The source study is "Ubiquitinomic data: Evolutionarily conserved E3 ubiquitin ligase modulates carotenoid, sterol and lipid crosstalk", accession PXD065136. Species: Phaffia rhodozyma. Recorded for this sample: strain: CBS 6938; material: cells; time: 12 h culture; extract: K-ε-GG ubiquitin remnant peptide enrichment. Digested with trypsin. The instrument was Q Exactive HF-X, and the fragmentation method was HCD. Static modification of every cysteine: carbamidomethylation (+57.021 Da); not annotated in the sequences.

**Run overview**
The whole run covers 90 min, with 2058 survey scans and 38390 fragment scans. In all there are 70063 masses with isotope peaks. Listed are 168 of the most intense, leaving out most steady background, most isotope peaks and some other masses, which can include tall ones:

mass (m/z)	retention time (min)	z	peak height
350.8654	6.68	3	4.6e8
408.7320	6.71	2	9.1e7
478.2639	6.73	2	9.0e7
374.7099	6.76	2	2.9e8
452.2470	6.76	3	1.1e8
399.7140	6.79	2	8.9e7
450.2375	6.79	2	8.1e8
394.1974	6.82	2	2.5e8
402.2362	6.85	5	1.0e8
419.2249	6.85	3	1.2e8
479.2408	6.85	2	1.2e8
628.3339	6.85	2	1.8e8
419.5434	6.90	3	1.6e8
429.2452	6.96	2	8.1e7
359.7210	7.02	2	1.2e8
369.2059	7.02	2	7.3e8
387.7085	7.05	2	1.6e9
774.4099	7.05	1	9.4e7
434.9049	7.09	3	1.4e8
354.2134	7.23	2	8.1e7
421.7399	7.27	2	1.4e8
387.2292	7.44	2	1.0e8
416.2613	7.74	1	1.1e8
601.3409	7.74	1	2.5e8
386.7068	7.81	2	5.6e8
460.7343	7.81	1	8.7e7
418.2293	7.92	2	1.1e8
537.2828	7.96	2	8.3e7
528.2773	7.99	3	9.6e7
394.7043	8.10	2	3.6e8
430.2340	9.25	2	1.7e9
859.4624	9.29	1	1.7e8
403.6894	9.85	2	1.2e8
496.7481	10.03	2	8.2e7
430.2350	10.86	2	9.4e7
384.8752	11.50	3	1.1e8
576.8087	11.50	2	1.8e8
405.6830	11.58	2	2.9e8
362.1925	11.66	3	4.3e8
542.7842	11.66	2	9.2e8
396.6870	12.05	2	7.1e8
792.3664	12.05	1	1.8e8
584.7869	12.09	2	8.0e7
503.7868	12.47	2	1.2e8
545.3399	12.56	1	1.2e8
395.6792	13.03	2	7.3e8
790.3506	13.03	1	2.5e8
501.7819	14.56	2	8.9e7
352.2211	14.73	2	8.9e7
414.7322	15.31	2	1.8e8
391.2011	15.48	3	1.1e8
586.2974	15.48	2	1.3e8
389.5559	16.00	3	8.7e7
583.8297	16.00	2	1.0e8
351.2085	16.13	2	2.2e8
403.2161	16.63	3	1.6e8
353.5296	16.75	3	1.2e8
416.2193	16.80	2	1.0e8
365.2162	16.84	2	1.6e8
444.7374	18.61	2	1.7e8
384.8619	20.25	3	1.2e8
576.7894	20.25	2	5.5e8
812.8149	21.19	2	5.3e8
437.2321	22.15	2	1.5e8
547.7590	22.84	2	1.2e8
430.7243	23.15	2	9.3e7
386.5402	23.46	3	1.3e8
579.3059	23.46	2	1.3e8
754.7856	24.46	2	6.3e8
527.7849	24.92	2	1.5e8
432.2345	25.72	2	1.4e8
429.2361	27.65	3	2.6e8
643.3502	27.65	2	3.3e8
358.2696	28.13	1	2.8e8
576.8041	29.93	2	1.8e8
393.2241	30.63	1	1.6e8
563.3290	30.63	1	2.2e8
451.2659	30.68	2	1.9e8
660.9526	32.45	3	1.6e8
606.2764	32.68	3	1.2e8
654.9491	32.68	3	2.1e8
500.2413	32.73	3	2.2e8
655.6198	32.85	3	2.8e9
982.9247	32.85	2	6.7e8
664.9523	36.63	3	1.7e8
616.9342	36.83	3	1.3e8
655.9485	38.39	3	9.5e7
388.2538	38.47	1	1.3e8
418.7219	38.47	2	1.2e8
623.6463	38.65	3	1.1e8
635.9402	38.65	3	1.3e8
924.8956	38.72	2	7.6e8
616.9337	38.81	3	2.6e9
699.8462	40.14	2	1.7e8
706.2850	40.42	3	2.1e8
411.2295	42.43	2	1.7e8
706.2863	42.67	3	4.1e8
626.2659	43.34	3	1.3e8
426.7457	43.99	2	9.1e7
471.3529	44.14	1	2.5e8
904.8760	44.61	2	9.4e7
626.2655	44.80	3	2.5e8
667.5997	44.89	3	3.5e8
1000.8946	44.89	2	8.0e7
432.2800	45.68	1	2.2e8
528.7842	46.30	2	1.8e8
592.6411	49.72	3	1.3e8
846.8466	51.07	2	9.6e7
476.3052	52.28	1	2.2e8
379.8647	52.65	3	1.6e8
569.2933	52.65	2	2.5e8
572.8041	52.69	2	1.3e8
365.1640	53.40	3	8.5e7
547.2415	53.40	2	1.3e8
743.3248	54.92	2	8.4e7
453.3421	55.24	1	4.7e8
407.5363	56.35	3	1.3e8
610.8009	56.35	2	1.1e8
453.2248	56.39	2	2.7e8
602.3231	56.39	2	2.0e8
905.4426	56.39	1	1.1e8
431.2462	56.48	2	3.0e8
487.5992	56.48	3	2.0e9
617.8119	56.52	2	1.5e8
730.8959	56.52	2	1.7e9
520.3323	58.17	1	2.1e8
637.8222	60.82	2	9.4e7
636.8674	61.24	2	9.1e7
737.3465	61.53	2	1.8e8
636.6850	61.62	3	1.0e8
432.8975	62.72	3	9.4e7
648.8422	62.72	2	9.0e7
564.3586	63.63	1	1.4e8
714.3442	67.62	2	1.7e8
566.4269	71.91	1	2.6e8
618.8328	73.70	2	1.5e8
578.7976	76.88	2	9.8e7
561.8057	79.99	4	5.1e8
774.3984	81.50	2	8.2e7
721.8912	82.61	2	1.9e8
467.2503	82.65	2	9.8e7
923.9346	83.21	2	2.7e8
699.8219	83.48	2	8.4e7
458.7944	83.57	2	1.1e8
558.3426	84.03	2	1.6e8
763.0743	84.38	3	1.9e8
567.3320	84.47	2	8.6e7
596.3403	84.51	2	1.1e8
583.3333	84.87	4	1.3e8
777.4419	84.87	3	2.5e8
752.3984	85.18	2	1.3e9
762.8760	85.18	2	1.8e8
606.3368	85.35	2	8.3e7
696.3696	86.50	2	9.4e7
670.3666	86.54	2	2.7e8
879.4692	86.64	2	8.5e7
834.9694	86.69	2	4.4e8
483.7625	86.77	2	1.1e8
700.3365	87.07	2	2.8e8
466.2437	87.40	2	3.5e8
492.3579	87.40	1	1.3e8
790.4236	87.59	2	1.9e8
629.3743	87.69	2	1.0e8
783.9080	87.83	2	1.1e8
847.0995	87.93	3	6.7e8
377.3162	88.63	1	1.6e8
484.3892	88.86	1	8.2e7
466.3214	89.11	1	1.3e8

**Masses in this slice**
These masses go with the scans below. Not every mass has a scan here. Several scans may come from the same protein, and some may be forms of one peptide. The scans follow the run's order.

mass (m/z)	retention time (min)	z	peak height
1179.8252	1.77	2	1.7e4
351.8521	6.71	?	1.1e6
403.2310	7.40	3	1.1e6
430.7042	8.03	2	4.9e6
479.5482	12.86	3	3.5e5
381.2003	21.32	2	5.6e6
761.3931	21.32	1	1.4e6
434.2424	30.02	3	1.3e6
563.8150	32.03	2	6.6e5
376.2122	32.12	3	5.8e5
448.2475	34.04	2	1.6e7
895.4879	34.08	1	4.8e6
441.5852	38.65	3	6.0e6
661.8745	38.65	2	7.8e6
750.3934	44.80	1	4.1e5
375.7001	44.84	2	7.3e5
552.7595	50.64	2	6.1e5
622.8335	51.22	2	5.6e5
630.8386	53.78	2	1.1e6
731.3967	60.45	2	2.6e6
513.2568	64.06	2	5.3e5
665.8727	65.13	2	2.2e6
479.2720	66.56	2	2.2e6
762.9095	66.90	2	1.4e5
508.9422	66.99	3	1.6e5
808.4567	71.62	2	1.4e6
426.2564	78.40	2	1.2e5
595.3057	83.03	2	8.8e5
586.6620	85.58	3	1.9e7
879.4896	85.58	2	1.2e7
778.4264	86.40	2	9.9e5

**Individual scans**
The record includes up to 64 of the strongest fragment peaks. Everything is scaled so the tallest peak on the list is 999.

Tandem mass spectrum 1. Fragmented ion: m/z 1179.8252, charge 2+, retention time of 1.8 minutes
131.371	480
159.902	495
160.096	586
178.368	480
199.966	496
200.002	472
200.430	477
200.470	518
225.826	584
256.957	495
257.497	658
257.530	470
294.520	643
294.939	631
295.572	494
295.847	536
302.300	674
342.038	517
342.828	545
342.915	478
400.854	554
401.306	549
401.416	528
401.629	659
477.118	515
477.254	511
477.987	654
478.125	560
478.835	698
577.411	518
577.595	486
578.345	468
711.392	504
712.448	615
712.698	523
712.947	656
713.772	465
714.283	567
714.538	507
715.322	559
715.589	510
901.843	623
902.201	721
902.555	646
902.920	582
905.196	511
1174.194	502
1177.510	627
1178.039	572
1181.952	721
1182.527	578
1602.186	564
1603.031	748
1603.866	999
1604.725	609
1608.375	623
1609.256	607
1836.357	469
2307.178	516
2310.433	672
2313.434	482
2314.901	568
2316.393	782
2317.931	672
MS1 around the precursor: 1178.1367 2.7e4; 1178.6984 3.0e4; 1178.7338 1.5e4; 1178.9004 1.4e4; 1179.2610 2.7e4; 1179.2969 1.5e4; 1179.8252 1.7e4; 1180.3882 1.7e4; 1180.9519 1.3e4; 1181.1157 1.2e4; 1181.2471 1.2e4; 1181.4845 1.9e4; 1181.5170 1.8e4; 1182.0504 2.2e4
Fragment ions: no assignments
Candidate sequences: no confident match

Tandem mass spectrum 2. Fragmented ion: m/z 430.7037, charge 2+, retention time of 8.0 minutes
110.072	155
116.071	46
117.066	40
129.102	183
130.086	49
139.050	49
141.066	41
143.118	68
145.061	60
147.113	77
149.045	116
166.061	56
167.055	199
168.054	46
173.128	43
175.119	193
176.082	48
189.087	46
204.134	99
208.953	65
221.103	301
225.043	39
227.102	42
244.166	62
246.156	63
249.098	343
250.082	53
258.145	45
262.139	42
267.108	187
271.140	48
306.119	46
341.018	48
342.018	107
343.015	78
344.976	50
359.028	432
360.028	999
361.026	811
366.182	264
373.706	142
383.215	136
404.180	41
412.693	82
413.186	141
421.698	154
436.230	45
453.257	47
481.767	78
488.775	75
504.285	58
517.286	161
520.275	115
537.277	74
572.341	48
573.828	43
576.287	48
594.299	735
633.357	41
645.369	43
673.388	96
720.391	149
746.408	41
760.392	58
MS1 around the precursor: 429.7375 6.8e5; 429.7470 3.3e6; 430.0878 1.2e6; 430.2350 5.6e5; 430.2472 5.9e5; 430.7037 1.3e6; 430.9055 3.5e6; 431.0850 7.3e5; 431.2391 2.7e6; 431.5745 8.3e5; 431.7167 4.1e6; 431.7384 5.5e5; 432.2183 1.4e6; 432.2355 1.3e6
Fragment ions:
mz,ion
175.119,y1
436.230,y3
537.277,y4
594.299,y5
366.182,y6++
267.108,b2
576.287,y5-H2O
249.098,b2-H2O
306.119,b3-H2O
421.698,precursor-H2O++
110.072,H immonium
Candidate sequences:
1. EHGTNFR (0.99)

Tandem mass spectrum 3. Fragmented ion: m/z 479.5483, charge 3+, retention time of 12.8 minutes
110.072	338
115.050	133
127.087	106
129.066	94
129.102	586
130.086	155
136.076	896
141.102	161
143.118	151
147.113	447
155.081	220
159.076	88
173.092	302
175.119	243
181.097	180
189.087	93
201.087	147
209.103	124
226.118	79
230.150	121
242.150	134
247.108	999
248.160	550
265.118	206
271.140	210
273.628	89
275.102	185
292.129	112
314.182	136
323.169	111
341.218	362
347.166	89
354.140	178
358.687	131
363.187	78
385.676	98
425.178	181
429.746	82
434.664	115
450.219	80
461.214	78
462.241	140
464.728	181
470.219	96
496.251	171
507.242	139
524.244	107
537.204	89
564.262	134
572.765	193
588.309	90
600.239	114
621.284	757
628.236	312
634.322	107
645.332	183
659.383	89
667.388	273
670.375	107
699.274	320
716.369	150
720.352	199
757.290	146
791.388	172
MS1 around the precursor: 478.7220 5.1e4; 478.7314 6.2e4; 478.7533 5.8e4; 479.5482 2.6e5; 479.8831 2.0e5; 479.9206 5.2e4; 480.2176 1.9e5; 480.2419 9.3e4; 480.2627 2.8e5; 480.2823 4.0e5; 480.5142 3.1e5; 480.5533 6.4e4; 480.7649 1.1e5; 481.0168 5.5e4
Fragment ions:
mz,ion
147.113,y1
248.160,y2
363.187,y3
450.219,y4
507.242,y5
564.262,y6
621.284,y7
720.352,y8
791.388,y9
464.728,y10++
572.765,y12++
129.102,y1-H2O
130.086,y1-NH3
230.150,y2-H2O
173.092,y3-H2O++
273.628,y6-H2O++
275.102,b2-H2O
628.236,b5-H2O
699.274,b6-H2O
265.118,a2
115.050,int(GG)
209.103,int(HA)
271.140,int(VGGG)
354.140,int(SEH)
425.178,int(SEHA)
110.072,H immonium
136.076,Y immonium
Candidate sequences:
1. EYSEHAVGGGSDTK (0.99)

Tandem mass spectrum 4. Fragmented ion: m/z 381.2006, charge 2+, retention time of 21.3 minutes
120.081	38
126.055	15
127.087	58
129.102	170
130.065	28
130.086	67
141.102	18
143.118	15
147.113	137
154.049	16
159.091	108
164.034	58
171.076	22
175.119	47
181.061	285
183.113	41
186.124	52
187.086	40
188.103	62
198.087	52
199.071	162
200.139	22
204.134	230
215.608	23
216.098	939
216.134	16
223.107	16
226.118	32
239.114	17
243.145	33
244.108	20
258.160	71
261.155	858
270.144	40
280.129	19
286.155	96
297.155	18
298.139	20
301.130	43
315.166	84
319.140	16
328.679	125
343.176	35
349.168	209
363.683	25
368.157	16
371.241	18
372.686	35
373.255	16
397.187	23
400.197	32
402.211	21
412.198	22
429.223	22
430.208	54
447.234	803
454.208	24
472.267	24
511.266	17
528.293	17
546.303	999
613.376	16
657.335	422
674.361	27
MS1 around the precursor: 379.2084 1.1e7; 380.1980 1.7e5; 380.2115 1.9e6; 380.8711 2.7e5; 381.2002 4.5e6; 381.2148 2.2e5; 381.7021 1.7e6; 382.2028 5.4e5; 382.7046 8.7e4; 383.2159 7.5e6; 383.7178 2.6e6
Fragment ions:
mz,ion
147.113,y1
204.134,y2
261.155,y3
447.234,y4
546.303,y5
674.361,y6
216.098,b2
315.166,b3
129.102,y1-H2O
130.086,y1-NH3
186.124,y2-H2O
243.145,y3-H2O
429.223,y4-H2O
430.208,y4-NH3
215.608,y4-NH3++
657.335,y6-NH3
198.087,b2-H2O
199.071,b2-NH3
297.155,b3-H2O
298.139,b3-NH3
188.103,a2
372.686,precursor-NH3++
244.108,int(WG)
258.160,int(VW-CO)
286.155,int(VW)
301.130,int(WGG)
343.176,int(VWG)
400.197,int(VWGG)
159.091,W immonium
Candidate sequences:
1. SQVWGGK (0.99)

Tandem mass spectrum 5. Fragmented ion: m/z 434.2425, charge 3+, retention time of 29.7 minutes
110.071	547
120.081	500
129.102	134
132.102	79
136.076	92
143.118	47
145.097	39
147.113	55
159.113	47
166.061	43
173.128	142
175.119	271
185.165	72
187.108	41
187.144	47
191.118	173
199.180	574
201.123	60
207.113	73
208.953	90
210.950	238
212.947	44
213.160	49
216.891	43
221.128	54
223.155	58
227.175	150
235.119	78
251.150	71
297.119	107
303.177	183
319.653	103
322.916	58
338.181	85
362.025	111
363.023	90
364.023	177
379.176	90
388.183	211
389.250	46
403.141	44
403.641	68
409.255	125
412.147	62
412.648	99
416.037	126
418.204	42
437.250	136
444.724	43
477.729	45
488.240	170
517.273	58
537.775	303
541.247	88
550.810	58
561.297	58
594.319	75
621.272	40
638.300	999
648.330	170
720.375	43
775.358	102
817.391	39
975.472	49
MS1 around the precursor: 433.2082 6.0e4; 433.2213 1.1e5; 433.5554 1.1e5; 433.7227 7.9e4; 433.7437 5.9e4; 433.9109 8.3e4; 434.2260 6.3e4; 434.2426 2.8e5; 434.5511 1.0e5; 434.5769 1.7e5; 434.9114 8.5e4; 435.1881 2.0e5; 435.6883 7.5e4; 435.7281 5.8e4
Fragment ions:
mz,ion
175.119,y1
541.247,y4
638.300,y5
319.653,y5++
775.358,y6
388.183,y6++
444.724,y7++
975.472,y8
488.240,y8++
537.775,y9++
594.319,y10++
227.175,b2
621.272,y5-NH3
379.176,y6-H2O++
199.180,a2
159.113,int(VS-CO)
173.128,int(SL-CO)
185.165,int(IV-CO)
187.108,int(VS)
201.123,int(SL)
213.160,int(IV)
223.155,int(LH-CO)
235.119,int(HP)
251.150,int(LH)
338.181,int(SLH)
437.250,int(VSLH)
110.071,H immonium
Candidate sequences:
1. IIVSLHPHNDR (0.99)

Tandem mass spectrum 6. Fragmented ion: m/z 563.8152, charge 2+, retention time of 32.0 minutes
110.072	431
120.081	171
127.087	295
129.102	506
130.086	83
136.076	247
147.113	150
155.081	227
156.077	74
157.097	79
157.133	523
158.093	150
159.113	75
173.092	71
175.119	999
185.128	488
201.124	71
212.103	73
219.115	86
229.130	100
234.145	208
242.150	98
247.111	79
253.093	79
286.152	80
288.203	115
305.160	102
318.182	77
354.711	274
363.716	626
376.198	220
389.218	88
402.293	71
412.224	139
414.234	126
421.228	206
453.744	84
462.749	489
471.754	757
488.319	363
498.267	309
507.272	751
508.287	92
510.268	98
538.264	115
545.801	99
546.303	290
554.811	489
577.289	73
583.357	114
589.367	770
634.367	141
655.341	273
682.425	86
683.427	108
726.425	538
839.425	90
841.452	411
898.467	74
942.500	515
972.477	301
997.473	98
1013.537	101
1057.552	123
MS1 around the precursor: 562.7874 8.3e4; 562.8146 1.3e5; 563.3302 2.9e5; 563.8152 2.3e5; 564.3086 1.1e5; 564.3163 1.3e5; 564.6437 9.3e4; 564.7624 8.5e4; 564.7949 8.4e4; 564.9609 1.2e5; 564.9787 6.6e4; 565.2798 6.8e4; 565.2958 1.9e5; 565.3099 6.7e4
Fragment ions:
mz,ion
175.119,y1
288.203,y2
488.319,y4
589.367,y5
726.425,y6
363.716,y6++
841.452,y7
421.228,y7++
942.500,y8
471.754,y8++
1013.537,y9
507.272,y9++
185.128,b2
538.264,b5
839.425,b8
158.093,y1-NH3
354.711,y6-H2O++
412.224,y7-H2O++
462.749,y8-H2O++
498.267,y9-H2O++
157.133,a2
510.268,a5
554.811,precursor-H2O++
155.081,int(AT-H2O)
173.092,int(AT)
201.124,int(SL)
253.093,int(DH)
110.072,H immonium
Candidate sequences:
1. LATDHTSLIR (0.99)

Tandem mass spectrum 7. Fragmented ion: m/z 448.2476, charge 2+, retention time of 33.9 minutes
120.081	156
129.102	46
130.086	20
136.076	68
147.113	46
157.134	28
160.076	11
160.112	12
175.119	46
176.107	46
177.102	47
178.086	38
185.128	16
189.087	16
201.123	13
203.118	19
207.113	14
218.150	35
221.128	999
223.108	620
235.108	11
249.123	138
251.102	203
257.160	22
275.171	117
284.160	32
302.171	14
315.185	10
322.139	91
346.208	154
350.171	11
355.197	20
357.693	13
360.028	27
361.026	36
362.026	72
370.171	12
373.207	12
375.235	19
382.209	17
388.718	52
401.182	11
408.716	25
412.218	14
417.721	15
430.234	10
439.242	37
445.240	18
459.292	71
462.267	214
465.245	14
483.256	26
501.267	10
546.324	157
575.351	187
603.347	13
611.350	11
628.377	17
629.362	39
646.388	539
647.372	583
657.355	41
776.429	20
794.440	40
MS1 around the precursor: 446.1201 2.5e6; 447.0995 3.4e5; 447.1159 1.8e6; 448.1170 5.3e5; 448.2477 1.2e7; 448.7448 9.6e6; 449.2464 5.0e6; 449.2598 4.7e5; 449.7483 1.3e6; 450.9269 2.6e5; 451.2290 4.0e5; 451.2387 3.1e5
Fragment ions:
mz,ion
147.113,y1
218.150,y2
275.171,y3
346.208,y4
459.292,y5
546.324,y6
647.372,y7
794.440,y8
249.123,b2
350.171,b3
129.102,y1-H2O
130.086,y1-NH3
201.123,y2-NH3
257.160,y3-H2O
629.362,y7-H2O
315.185,y7-H2O++
776.429,y8-H2O
388.718,y8-H2O++
221.128,a2
439.242,precursor-H2O++
157.134,int(IA-CO)
185.128,int(IA)
189.087,int(TS)
284.160,int(TSI-H2O)
302.171,int(TSI)
373.207,int(TSIA)
120.081,F immonium
Candidate sequences:
1. TFTSIAGAK (0.99)
Another precursor seems to contribute: SYAISTVR, 2+, precursor 448.74. Ions: y1 175.119, b2 251.102, b3 322.139, y3 375.235, y4 462.267, y5 575.351, y6 646.388

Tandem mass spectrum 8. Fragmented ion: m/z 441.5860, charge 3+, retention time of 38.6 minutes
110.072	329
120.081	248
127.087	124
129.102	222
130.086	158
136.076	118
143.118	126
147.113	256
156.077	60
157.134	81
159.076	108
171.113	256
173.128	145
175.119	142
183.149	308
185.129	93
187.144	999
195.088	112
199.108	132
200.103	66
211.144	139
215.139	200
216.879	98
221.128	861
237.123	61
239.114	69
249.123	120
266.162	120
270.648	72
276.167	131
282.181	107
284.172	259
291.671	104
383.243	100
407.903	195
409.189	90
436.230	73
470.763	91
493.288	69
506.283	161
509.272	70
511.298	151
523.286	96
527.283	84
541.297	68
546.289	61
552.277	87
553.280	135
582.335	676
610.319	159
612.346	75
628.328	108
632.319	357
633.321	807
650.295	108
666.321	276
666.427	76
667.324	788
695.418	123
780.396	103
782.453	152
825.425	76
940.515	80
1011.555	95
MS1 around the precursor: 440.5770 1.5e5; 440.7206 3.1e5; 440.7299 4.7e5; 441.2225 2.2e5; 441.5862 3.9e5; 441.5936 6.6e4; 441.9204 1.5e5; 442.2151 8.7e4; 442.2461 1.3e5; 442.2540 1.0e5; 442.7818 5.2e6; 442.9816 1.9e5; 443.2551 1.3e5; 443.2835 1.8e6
Fragment ions:
mz,ion
147.113,y1
284.172,y2
383.243,y3
511.298,y4
582.335,y5
291.671,y5++
695.418,y6
782.453,y7
470.763,y9++
1011.555,y10
506.283,y10++
407.903,y12+++
199.108,b2
541.297,b6
628.328,b7
940.515,b10
129.102,y1-H2O
130.086,y1-NH3
266.162,y2-H2O
493.288,y4-H2O
523.286,b6-H2O
610.319,b7-H2O
171.113,a2
282.181,int(PIA)
436.230,int(AQVH)
527.283,int(PIASAS)
110.072,H immonium
Candidate sequences:
1. TPIASASIAQVHK (0.99)

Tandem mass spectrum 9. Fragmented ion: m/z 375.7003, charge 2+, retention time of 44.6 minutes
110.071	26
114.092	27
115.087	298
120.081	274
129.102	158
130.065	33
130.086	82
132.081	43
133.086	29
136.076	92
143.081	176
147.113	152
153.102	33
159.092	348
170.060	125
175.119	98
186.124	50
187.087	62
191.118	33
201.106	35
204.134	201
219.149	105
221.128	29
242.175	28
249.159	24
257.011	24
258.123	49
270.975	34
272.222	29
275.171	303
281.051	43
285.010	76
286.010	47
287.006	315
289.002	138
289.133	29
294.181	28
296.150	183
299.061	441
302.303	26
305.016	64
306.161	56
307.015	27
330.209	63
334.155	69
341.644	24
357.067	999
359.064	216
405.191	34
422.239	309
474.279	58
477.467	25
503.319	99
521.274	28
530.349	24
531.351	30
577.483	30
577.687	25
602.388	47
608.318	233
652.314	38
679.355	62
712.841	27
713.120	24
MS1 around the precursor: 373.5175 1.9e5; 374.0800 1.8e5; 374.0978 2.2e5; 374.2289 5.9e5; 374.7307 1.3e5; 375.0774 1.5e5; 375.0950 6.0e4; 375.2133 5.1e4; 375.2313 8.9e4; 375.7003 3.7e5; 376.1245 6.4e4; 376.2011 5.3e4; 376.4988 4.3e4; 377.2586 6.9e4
Fragment ions:
mz,ion
147.113,y1
204.134,y2
275.171,y3
422.239,y4
608.318,y5
679.355,y6
143.081,b2
129.102,y1-H2O
130.086,y1-NH3
186.124,y2-H2O
296.150,y5-NH3++
115.087,a2
405.191,int(AWF)
120.081,F immonium
159.092,W immonium
Candidate sequences:
1. AAWFAGK (0.99)

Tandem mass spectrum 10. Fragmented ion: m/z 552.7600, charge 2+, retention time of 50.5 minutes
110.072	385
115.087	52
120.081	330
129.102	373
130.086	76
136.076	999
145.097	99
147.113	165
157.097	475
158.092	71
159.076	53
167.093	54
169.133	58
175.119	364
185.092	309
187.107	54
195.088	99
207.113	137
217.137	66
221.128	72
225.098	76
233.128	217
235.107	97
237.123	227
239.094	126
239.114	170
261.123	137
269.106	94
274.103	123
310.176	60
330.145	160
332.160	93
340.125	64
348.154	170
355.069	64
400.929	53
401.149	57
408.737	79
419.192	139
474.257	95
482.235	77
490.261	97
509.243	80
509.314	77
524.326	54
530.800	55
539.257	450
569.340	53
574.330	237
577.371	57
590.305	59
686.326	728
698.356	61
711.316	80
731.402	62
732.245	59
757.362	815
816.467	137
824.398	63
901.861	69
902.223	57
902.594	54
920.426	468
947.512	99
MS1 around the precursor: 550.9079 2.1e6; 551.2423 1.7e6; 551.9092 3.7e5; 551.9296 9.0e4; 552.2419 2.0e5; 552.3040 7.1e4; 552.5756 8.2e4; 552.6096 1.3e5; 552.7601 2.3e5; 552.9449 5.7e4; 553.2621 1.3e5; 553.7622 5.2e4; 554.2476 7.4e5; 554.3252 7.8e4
Fragment ions:
mz,ion
175.119,y1
482.235,y4
539.257,y5
686.326,y6
757.362,y7
920.426,y8
509.243,y9++
185.092,b2
348.154,b3
419.192,b4
158.092,y1-NH3
330.145,b3-H2O
157.097,a2
207.113,int(YA-CO)
233.128,int(PY-CO)
235.107,int(YA)
261.123,int(PY)
332.160,int(PYA)
120.081,F immonium
136.076,Y immonium
Candidate sequences:
1. SPYAFGSGYR (0.99)

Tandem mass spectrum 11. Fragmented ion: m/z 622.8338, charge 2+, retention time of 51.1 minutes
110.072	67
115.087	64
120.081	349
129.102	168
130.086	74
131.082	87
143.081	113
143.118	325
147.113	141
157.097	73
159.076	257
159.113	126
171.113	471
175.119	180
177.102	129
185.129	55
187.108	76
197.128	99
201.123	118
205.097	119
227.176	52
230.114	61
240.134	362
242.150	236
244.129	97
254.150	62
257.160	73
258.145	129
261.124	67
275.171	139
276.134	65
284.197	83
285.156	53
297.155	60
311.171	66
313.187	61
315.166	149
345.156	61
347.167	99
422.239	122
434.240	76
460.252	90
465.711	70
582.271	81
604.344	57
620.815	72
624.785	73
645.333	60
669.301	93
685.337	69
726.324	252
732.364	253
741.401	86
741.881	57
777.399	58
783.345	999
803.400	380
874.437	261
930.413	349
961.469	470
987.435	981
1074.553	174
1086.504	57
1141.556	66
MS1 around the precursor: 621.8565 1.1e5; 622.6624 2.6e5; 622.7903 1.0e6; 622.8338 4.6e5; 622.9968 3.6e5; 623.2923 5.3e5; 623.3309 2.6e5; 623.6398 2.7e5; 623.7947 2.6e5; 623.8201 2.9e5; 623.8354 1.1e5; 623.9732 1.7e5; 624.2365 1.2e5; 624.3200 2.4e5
Fragment ions:
mz,ion
175.119,y1
347.167,y3
460.252,y4
645.333,y6
732.364,y7
803.400,y8
874.437,y9
961.469,y10
1074.553,y11
171.113,b2
284.197,b3
143.118,a2
230.114,int(SAA)
242.150,int(AIG)
Candidate sequences:
1. AVLSAASNAIGDR (0.99)
Another precursor seems to contribute: ASVGFGGSCFQK, 2+, precursor 622.79. Ions: y1 147.113, b2 159.076, b3 258.145, y2 275.171, b4 315.166, y3 422.239, y4 582.271, y5 669.301, y6 726.324, y7 783.345, y8 930.413, y9 987.435, y10 1086.504

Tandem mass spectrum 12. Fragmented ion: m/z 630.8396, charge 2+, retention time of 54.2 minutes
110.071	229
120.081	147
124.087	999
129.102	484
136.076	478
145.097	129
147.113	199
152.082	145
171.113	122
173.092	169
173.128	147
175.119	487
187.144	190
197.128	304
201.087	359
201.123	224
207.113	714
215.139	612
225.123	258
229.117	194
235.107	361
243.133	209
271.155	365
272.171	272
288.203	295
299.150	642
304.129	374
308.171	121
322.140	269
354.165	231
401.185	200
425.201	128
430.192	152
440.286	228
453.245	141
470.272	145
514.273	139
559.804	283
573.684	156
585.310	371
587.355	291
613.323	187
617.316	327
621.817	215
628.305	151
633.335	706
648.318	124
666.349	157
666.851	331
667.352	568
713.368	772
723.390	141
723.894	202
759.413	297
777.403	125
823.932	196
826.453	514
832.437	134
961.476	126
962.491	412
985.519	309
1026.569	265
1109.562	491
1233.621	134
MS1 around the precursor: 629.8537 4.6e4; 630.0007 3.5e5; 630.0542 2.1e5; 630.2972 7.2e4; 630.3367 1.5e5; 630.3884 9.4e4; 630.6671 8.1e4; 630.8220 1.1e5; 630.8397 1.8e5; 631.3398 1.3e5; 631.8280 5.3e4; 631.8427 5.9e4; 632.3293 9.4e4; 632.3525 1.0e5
Fragment ions:
mz,ion
175.119,y1
272.171,y2
514.273,y4
585.310,y5
713.368,y6
826.453,y7
470.272,y8++
1026.569,y9
235.107,b2
322.140,b3
304.129,b3-H2O
207.113,a2
136.076,Y immonium
Candidate sequences:
1. AYSLLQANQPR (0.99)

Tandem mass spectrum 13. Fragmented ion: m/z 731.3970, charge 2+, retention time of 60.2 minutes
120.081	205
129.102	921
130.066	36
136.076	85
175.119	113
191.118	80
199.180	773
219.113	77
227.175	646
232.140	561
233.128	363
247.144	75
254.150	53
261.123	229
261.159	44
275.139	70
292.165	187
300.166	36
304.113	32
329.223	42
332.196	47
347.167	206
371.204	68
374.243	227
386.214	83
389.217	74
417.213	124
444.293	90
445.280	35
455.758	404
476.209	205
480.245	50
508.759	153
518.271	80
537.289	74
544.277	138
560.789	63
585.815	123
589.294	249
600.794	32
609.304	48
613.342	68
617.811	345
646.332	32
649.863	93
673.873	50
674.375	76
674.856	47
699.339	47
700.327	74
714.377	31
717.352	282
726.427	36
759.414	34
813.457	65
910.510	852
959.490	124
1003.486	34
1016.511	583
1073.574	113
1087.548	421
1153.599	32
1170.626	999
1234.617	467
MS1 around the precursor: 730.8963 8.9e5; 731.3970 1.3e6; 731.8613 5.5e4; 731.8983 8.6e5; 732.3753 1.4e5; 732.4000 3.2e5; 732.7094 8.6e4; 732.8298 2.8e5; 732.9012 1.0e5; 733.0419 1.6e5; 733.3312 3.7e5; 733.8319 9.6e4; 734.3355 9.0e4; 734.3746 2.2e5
Fragment ions:
mz,ion
175.119,y1
386.214,y3
613.342,y5
726.427,y6
813.457,y7
910.510,y8
455.758,y8++
1073.574,y9
537.289,y9++
1170.626,y10
585.815,y10++
649.863,y11++
292.165,b2
389.217,b3
1153.599,y10-NH3
275.139,b2-NH3
371.204,b3-H2O
136.076,Y immonium
Candidate sequences:
1. YKPYPSINLPNR (0.99)

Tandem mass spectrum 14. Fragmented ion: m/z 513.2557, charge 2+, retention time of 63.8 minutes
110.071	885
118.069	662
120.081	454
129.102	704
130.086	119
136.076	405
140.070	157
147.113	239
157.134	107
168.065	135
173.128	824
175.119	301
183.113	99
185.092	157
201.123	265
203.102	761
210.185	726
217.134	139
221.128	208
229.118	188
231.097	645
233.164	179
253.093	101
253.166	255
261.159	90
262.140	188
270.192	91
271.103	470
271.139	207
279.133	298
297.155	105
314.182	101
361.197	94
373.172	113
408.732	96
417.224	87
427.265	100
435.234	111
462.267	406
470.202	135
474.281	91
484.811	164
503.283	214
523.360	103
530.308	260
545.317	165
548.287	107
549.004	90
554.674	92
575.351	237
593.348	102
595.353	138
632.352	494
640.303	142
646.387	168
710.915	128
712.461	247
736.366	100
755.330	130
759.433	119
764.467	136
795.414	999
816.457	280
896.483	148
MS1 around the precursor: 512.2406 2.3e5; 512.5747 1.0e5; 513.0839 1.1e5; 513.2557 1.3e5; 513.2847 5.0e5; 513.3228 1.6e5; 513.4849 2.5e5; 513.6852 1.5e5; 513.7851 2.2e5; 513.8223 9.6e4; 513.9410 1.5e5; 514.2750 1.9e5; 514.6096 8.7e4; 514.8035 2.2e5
Fragment ions:
mz,ion
175.119,y1
361.197,y2
474.281,y3
545.317,y4
632.352,y5
795.414,y6
231.097,b2
203.102,a2
136.076,Y immonium
Candidate sequences:
1. TEYSALWR (0.99)

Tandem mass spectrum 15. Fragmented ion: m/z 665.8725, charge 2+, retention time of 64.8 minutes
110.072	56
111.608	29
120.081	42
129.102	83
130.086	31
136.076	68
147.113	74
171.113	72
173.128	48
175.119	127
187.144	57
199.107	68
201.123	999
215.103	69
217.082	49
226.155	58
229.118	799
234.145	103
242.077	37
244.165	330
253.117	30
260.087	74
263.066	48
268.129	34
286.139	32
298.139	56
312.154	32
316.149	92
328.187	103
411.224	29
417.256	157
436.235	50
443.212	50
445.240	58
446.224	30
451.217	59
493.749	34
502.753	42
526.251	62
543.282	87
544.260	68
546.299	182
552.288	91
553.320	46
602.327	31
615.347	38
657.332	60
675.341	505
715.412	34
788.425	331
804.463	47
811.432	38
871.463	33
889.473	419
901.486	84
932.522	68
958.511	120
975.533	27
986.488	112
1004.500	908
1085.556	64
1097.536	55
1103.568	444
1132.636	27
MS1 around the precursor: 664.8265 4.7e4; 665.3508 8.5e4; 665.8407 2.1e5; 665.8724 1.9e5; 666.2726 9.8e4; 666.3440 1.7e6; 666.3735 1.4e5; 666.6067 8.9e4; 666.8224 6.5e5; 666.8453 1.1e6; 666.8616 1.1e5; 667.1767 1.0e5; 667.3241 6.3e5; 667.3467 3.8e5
Fragment ions:
mz,ion
147.113,y1
244.165,y2
804.463,y7
932.522,y8
1132.636,y10
615.347,y11++
199.107,b2
286.139,b3
811.432,b8
129.102,y1-H2O
130.086,y1-NH3
226.155,y2-H2O
268.129,b3-H2O
171.113,a2
136.076,Y immonium
Candidate sequences:
1. TPSLQGQVYIPK (0.90)

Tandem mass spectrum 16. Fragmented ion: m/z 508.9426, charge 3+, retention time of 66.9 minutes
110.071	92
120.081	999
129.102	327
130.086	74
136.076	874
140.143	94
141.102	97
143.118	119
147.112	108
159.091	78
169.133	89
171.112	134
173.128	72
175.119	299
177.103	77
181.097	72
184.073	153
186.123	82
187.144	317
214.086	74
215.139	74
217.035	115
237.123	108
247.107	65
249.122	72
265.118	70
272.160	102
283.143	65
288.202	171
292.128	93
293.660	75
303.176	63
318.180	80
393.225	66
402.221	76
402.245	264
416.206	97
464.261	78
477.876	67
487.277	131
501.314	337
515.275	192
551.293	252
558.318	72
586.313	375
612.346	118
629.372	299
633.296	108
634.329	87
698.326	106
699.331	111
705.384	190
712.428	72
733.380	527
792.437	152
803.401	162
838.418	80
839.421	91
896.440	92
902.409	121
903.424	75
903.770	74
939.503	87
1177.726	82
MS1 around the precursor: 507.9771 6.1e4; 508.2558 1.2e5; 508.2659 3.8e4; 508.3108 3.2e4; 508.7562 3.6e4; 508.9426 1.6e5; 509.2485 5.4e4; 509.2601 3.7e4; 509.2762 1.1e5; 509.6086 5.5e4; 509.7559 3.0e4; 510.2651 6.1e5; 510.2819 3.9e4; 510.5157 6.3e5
Fragment ions:
mz,ion
175.119,y1
303.176,y2
402.245,y3
501.314,y4
629.372,y5
792.437,y6
939.503,y7
416.206,b3
515.275,b4
586.313,b5
293.660,b5++
733.380,b6
896.440,b7
612.346,y5-NH3
487.277,a4
558.318,a5
705.384,a6
143.118,int(VA-CO)
171.112,int(VA)
292.128,int(YQ)
318.180,int(VAF)
120.081,F immonium
136.076,Y immonium
Candidate sequences:
1. RMQVAFYQVVQR (0.99)

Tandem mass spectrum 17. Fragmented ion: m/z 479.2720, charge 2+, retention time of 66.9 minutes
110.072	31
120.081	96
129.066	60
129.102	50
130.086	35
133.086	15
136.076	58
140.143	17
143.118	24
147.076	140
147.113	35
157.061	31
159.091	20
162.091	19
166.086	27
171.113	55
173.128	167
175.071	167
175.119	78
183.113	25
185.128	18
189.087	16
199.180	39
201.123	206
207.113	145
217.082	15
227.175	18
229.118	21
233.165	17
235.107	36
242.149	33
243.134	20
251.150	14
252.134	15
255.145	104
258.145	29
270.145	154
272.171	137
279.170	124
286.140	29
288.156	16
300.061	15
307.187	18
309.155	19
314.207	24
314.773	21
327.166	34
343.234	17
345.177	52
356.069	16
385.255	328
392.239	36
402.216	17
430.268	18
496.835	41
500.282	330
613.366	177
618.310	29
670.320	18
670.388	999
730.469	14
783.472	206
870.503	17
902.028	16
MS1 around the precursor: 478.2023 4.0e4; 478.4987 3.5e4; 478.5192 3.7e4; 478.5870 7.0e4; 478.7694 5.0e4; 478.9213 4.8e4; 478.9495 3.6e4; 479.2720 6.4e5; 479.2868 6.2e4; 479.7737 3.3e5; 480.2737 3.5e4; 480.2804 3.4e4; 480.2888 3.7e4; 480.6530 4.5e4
Fragment ions:
mz,ion
175.119,y1
272.171,y2
385.255,y3
500.282,y4
613.366,y5
307.187,y5++
670.388,y6
783.472,y7
392.239,y7++
870.503,y8
175.071,b2
288.156,b3
345.177,b4
255.145,y2-NH3
157.061,b2-H2O
270.145,b3-H2O
327.166,b4-H2O
147.076,a2
143.118,int(LG-CO)
171.113,int(LG)
173.128,int(SL-CO)
183.113,int(SL-H2O)
201.123,int(SL)
229.118,int(LD)
258.145,int(SLG)
286.140,int(GLD)
Candidate sequences:
1. SSLGLDLPR (0.99)

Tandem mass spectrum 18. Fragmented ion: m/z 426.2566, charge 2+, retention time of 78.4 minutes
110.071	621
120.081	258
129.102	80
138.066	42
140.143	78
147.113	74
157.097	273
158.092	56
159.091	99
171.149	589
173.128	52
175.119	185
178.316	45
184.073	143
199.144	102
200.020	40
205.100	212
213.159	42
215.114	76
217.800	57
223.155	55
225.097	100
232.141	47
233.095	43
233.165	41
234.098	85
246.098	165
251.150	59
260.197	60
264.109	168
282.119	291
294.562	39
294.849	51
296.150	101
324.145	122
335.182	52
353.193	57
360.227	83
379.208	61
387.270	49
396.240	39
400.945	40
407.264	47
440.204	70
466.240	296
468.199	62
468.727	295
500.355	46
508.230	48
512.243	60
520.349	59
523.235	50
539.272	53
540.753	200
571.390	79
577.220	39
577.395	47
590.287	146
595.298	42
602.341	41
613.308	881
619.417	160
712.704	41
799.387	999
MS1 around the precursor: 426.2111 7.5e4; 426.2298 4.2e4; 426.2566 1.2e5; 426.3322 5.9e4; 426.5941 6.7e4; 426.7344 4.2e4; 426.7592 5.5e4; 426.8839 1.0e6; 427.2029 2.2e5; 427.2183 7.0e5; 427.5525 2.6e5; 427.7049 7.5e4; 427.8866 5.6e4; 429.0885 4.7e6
Fragment ions:
mz,ion
147.113,y1
260.197,y2
407.264,y3
520.349,y4
619.417,y5
233.095,b2
129.102,y1-H2O
205.100,a2
120.081,F immonium
Candidate sequences:
1. TMVLFIK (0.90)
Another precursor seems to contribute: VVGSHWFSFGR, 3+, precursor 426.88. Ions: y1 175.119, b2 199.144, y2 232.141, y3 379.208, y4 466.240, y5 613.308, y6 799.387

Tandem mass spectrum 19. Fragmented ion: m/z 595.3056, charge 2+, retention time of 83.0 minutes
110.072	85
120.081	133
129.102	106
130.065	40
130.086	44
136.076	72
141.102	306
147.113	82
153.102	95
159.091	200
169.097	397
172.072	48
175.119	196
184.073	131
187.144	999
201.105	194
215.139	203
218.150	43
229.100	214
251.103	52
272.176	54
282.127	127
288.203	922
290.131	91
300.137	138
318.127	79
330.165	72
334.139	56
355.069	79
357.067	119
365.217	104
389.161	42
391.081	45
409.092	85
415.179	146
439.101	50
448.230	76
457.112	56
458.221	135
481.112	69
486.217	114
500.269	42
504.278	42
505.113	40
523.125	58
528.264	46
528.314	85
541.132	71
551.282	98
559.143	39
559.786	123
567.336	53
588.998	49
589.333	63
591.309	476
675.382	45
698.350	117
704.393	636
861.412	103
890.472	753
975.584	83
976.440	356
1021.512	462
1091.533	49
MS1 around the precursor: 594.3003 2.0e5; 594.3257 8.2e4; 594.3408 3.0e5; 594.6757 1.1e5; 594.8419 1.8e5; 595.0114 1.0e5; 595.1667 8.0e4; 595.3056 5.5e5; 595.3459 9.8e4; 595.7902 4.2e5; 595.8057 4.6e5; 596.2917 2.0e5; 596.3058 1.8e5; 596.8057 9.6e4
Fragment ions:
mz,ion
175.119,y1
288.203,y2
504.278,y4
591.309,y5
704.393,y6
890.472,y7
1021.512,y8
559.786,y9++
169.097,b2
300.137,b3
486.217,b4
282.127,b3-H2O
141.102,a2
458.221,a4
201.105,int(PM-CO)
229.100,int(PM)
290.131,int(MW-CO)
318.127,int(MW)
415.179,int(PMW)
528.264,int(PMWL)
159.091,W immonium
Candidate sequences:
1. APMWLSTDLR (0.99)
Another precursor seems to contribute: TIDYFGEFAK, 2+, precursor 595.79. Ions: y1 147.113, b2 215.139, y2 218.150, b3 330.165, y3 365.217, y5 551.282, y6 698.350, y7 861.412, y8 976.440

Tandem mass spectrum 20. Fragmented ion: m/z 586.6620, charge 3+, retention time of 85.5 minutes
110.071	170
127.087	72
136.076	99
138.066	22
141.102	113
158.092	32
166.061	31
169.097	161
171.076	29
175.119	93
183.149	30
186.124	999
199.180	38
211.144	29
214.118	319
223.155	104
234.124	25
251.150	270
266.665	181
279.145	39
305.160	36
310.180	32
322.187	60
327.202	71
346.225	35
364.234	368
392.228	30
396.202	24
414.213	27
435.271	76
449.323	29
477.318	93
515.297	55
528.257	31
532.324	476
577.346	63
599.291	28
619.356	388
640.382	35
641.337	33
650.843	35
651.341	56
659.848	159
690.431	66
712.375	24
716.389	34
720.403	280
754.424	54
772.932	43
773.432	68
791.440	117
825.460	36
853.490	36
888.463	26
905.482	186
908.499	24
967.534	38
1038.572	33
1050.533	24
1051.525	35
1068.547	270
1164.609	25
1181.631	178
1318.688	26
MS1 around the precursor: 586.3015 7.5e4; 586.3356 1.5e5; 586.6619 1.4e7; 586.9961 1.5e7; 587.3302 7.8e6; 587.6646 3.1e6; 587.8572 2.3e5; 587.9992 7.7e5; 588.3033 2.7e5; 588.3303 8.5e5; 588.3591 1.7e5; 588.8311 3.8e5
Fragment ions:
mz,ion
175.119,y1
322.187,y2
435.271,y3
532.324,y4
266.665,y4++
619.356,y5
310.180,y5++
720.403,y6
791.440,y7
905.482,y8
1068.547,y9
1181.631,y10
1318.688,y11
659.848,y11++
716.389,y12++
772.932,y13++
214.118,b2
327.202,b3
577.346,b5
690.431,b6
853.490,b7
967.534,b8
1038.572,b9
158.092,y1-NH3
305.160,y2-NH3
515.297,y4-NH3
773.432,y7-H2O
888.463,y8-NH3
1050.533,y9-H2O
1051.525,y9-NH3
1164.609,y10-NH3
650.843,y11-H2O++
651.341,y11-NH3++
186.124,a2
183.149,int(PL-CO)
211.144,int(PL)
223.155,int(IH-CO)
251.150,int(IH)
364.234,int(IIH)
414.213,int(HLY)
477.318,int(IIHL)
528.257,int(HLYN)
110.071,H immonium
136.076,Y immonium
Candidate sequences:
1. NVIIHLYNATSPLFR (0.99)

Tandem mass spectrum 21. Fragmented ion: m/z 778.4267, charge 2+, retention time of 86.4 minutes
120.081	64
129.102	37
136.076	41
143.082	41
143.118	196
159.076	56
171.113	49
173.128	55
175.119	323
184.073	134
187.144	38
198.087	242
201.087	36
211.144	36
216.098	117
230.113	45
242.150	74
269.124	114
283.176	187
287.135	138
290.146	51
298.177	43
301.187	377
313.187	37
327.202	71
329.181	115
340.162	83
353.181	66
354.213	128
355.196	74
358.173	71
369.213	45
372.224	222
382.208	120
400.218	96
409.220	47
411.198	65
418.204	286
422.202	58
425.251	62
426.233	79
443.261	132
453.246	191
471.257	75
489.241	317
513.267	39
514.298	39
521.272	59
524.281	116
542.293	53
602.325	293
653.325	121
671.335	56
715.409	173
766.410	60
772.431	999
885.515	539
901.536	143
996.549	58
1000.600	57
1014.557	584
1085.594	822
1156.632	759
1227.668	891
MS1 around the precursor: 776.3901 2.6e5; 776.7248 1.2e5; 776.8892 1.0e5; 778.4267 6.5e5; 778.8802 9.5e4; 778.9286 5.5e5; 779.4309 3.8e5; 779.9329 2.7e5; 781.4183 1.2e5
Fragment ions:
mz,ion
175.119,y1
290.146,y2
418.204,y4
489.241,y5
602.325,y6
715.409,y7
772.431,y8
885.515,y9
443.261,y9++
1014.557,y10
1085.594,y11
1156.632,y12
1227.668,y13
159.076,b2
216.098,b3
329.181,b4
400.218,b5
471.257,b6
542.293,b7
671.335,b8
996.549,y10-H2O
198.087,b3-H2O
382.208,b5-H2O
453.246,b6-H2O
524.281,b7-H2O
653.325,b8-H2O
766.410,b9-H2O
301.187,a4
372.224,a5
514.298,a7
143.082,int(AA)
143.118,int(GI-CO)
171.113,int(GI)
201.087,int(AE)
242.150,int(GIA)
313.187,int(GIAA)
327.202,int(IAAA)
Candidate sequences:
1. GTGIAAAELGLLAGADR (0.99)

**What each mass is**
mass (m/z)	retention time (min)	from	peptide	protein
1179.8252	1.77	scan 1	not assigned	-
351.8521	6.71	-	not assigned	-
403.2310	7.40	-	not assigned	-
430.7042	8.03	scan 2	EHGTNFR	2-isopropylmalate synthase (A0A0F7SIS5)
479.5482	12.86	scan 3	EYSEHAVGGGSDTK	2-isopropylmalate synthase (A0A0F7SIS5)
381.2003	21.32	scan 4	SQVWGGK	2-isopropylmalate synthase (A0A0F7SIS5)
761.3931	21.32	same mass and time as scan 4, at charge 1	SQVWGGK	2-isopropylmalate synthase (A0A0F7SIS5)
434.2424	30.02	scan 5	IIVSLHPHNDR	2-isopropylmalate synthase (A0A0F7SIS5)
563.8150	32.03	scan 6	LATDHTSLIR	2-isopropylmalate synthase (A0A0F7SIS5)
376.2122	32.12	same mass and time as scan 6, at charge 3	LATDHTSLIR	2-isopropylmalate synthase (A0A0F7SIS5)
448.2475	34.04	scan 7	TFTSIAGAK	2-isopropylmalate synthase (A0A0F7SIS5)
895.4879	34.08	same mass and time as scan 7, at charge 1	TFTSIAGAK	2-isopropylmalate synthase (A0A0F7SIS5)
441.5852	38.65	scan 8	TPIASASIAQVHK	Predicted unusual protein kinase (A0A0F7SMI3)
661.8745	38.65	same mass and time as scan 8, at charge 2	TPIASASIAQVHK	Predicted unusual protein kinase (A0A0F7SMI3)
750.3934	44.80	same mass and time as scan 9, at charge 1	AAWFAGK	2-isopropylmalate synthase (A0A0F7SIS5)
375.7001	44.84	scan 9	AAWFAGK	2-isopropylmalate synthase (A0A0F7SIS5)
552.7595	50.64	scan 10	SPYAFGSGYR	polynucleotide adenylyltransferase (A0A0F7SQ87)
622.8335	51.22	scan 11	AVLSAASNAIGDR	2-isopropylmalate synthase (A0A0F7SIS5)
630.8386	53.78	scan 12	AYSLLQANQPR	2-isopropylmalate synthase (A0A0F7SIS5)
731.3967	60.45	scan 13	YKPYPSINLPNR	2-isopropylmalate synthase (A0A0F7SIS5)
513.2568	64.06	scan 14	TEYSALWR	Predicted unusual protein kinase (A0A0F7SMI3)
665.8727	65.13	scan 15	TPSLQGQVYIPK	Predicted unusual protein kinase (A0A0F7SMI3)
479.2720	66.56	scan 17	SSLGLDLPR	2-isopropylmalate synthase (A0A0F7SIS5)
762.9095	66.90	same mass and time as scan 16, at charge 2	RMQVAFYQVVQR	2-isopropylmalate synthase (A0A0F7SIS5)
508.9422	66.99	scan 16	RMQVAFYQVVQR	2-isopropylmalate synthase (A0A0F7SIS5)
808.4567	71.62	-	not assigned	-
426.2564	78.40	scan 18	TMVLFIK	polynucleotide adenylyltransferase (A0A0F7SQ87)
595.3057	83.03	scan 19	APMWLSTDLR	2-isopropylmalate synthase (A0A0F7SIS5)
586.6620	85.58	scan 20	NVIIHLYNATSPLFR	2-isopropylmalate synthase (A0A0F7SIS5)
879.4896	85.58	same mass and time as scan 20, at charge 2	NVIIHLYNATSPLFR	2-isopropylmalate synthase (A0A0F7SIS5)
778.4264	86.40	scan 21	GTGIAAAELGLLAGADR	2-isopropylmalate synthase (A0A0F7SIS5)

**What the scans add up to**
- Scans 2, 3, 4, 5, 6, 7, 9, 11, 12, 13, 16, 17, 19, 20 and 21: 15 peptides of 2-isopropylmalate synthase (A0A0F7SIS5, Phaffia rhodozyma). These scans cover residues 29-40, 50-59, 133-156, 170-179, 188-194, 219-232, 274-301, 435-455, 476-486, 562-575 and 613-625 of its 639 residues.
- Scans 8, 14 and 15: 3 peptides of Predicted unusual protein kinase (A0A0F7SMI3, Phaffia rhodozyma). These scans cover residues 171-183, 261-272 and 369-376 of its 582 residues.
- Scans 10 and 18: 2 peptides of polynucleotide adenylyltransferase (A0A0F7SQ87, Phaffia rhodozyma). These scans cover residues 166-172 and 382-391 of its 1002 residues.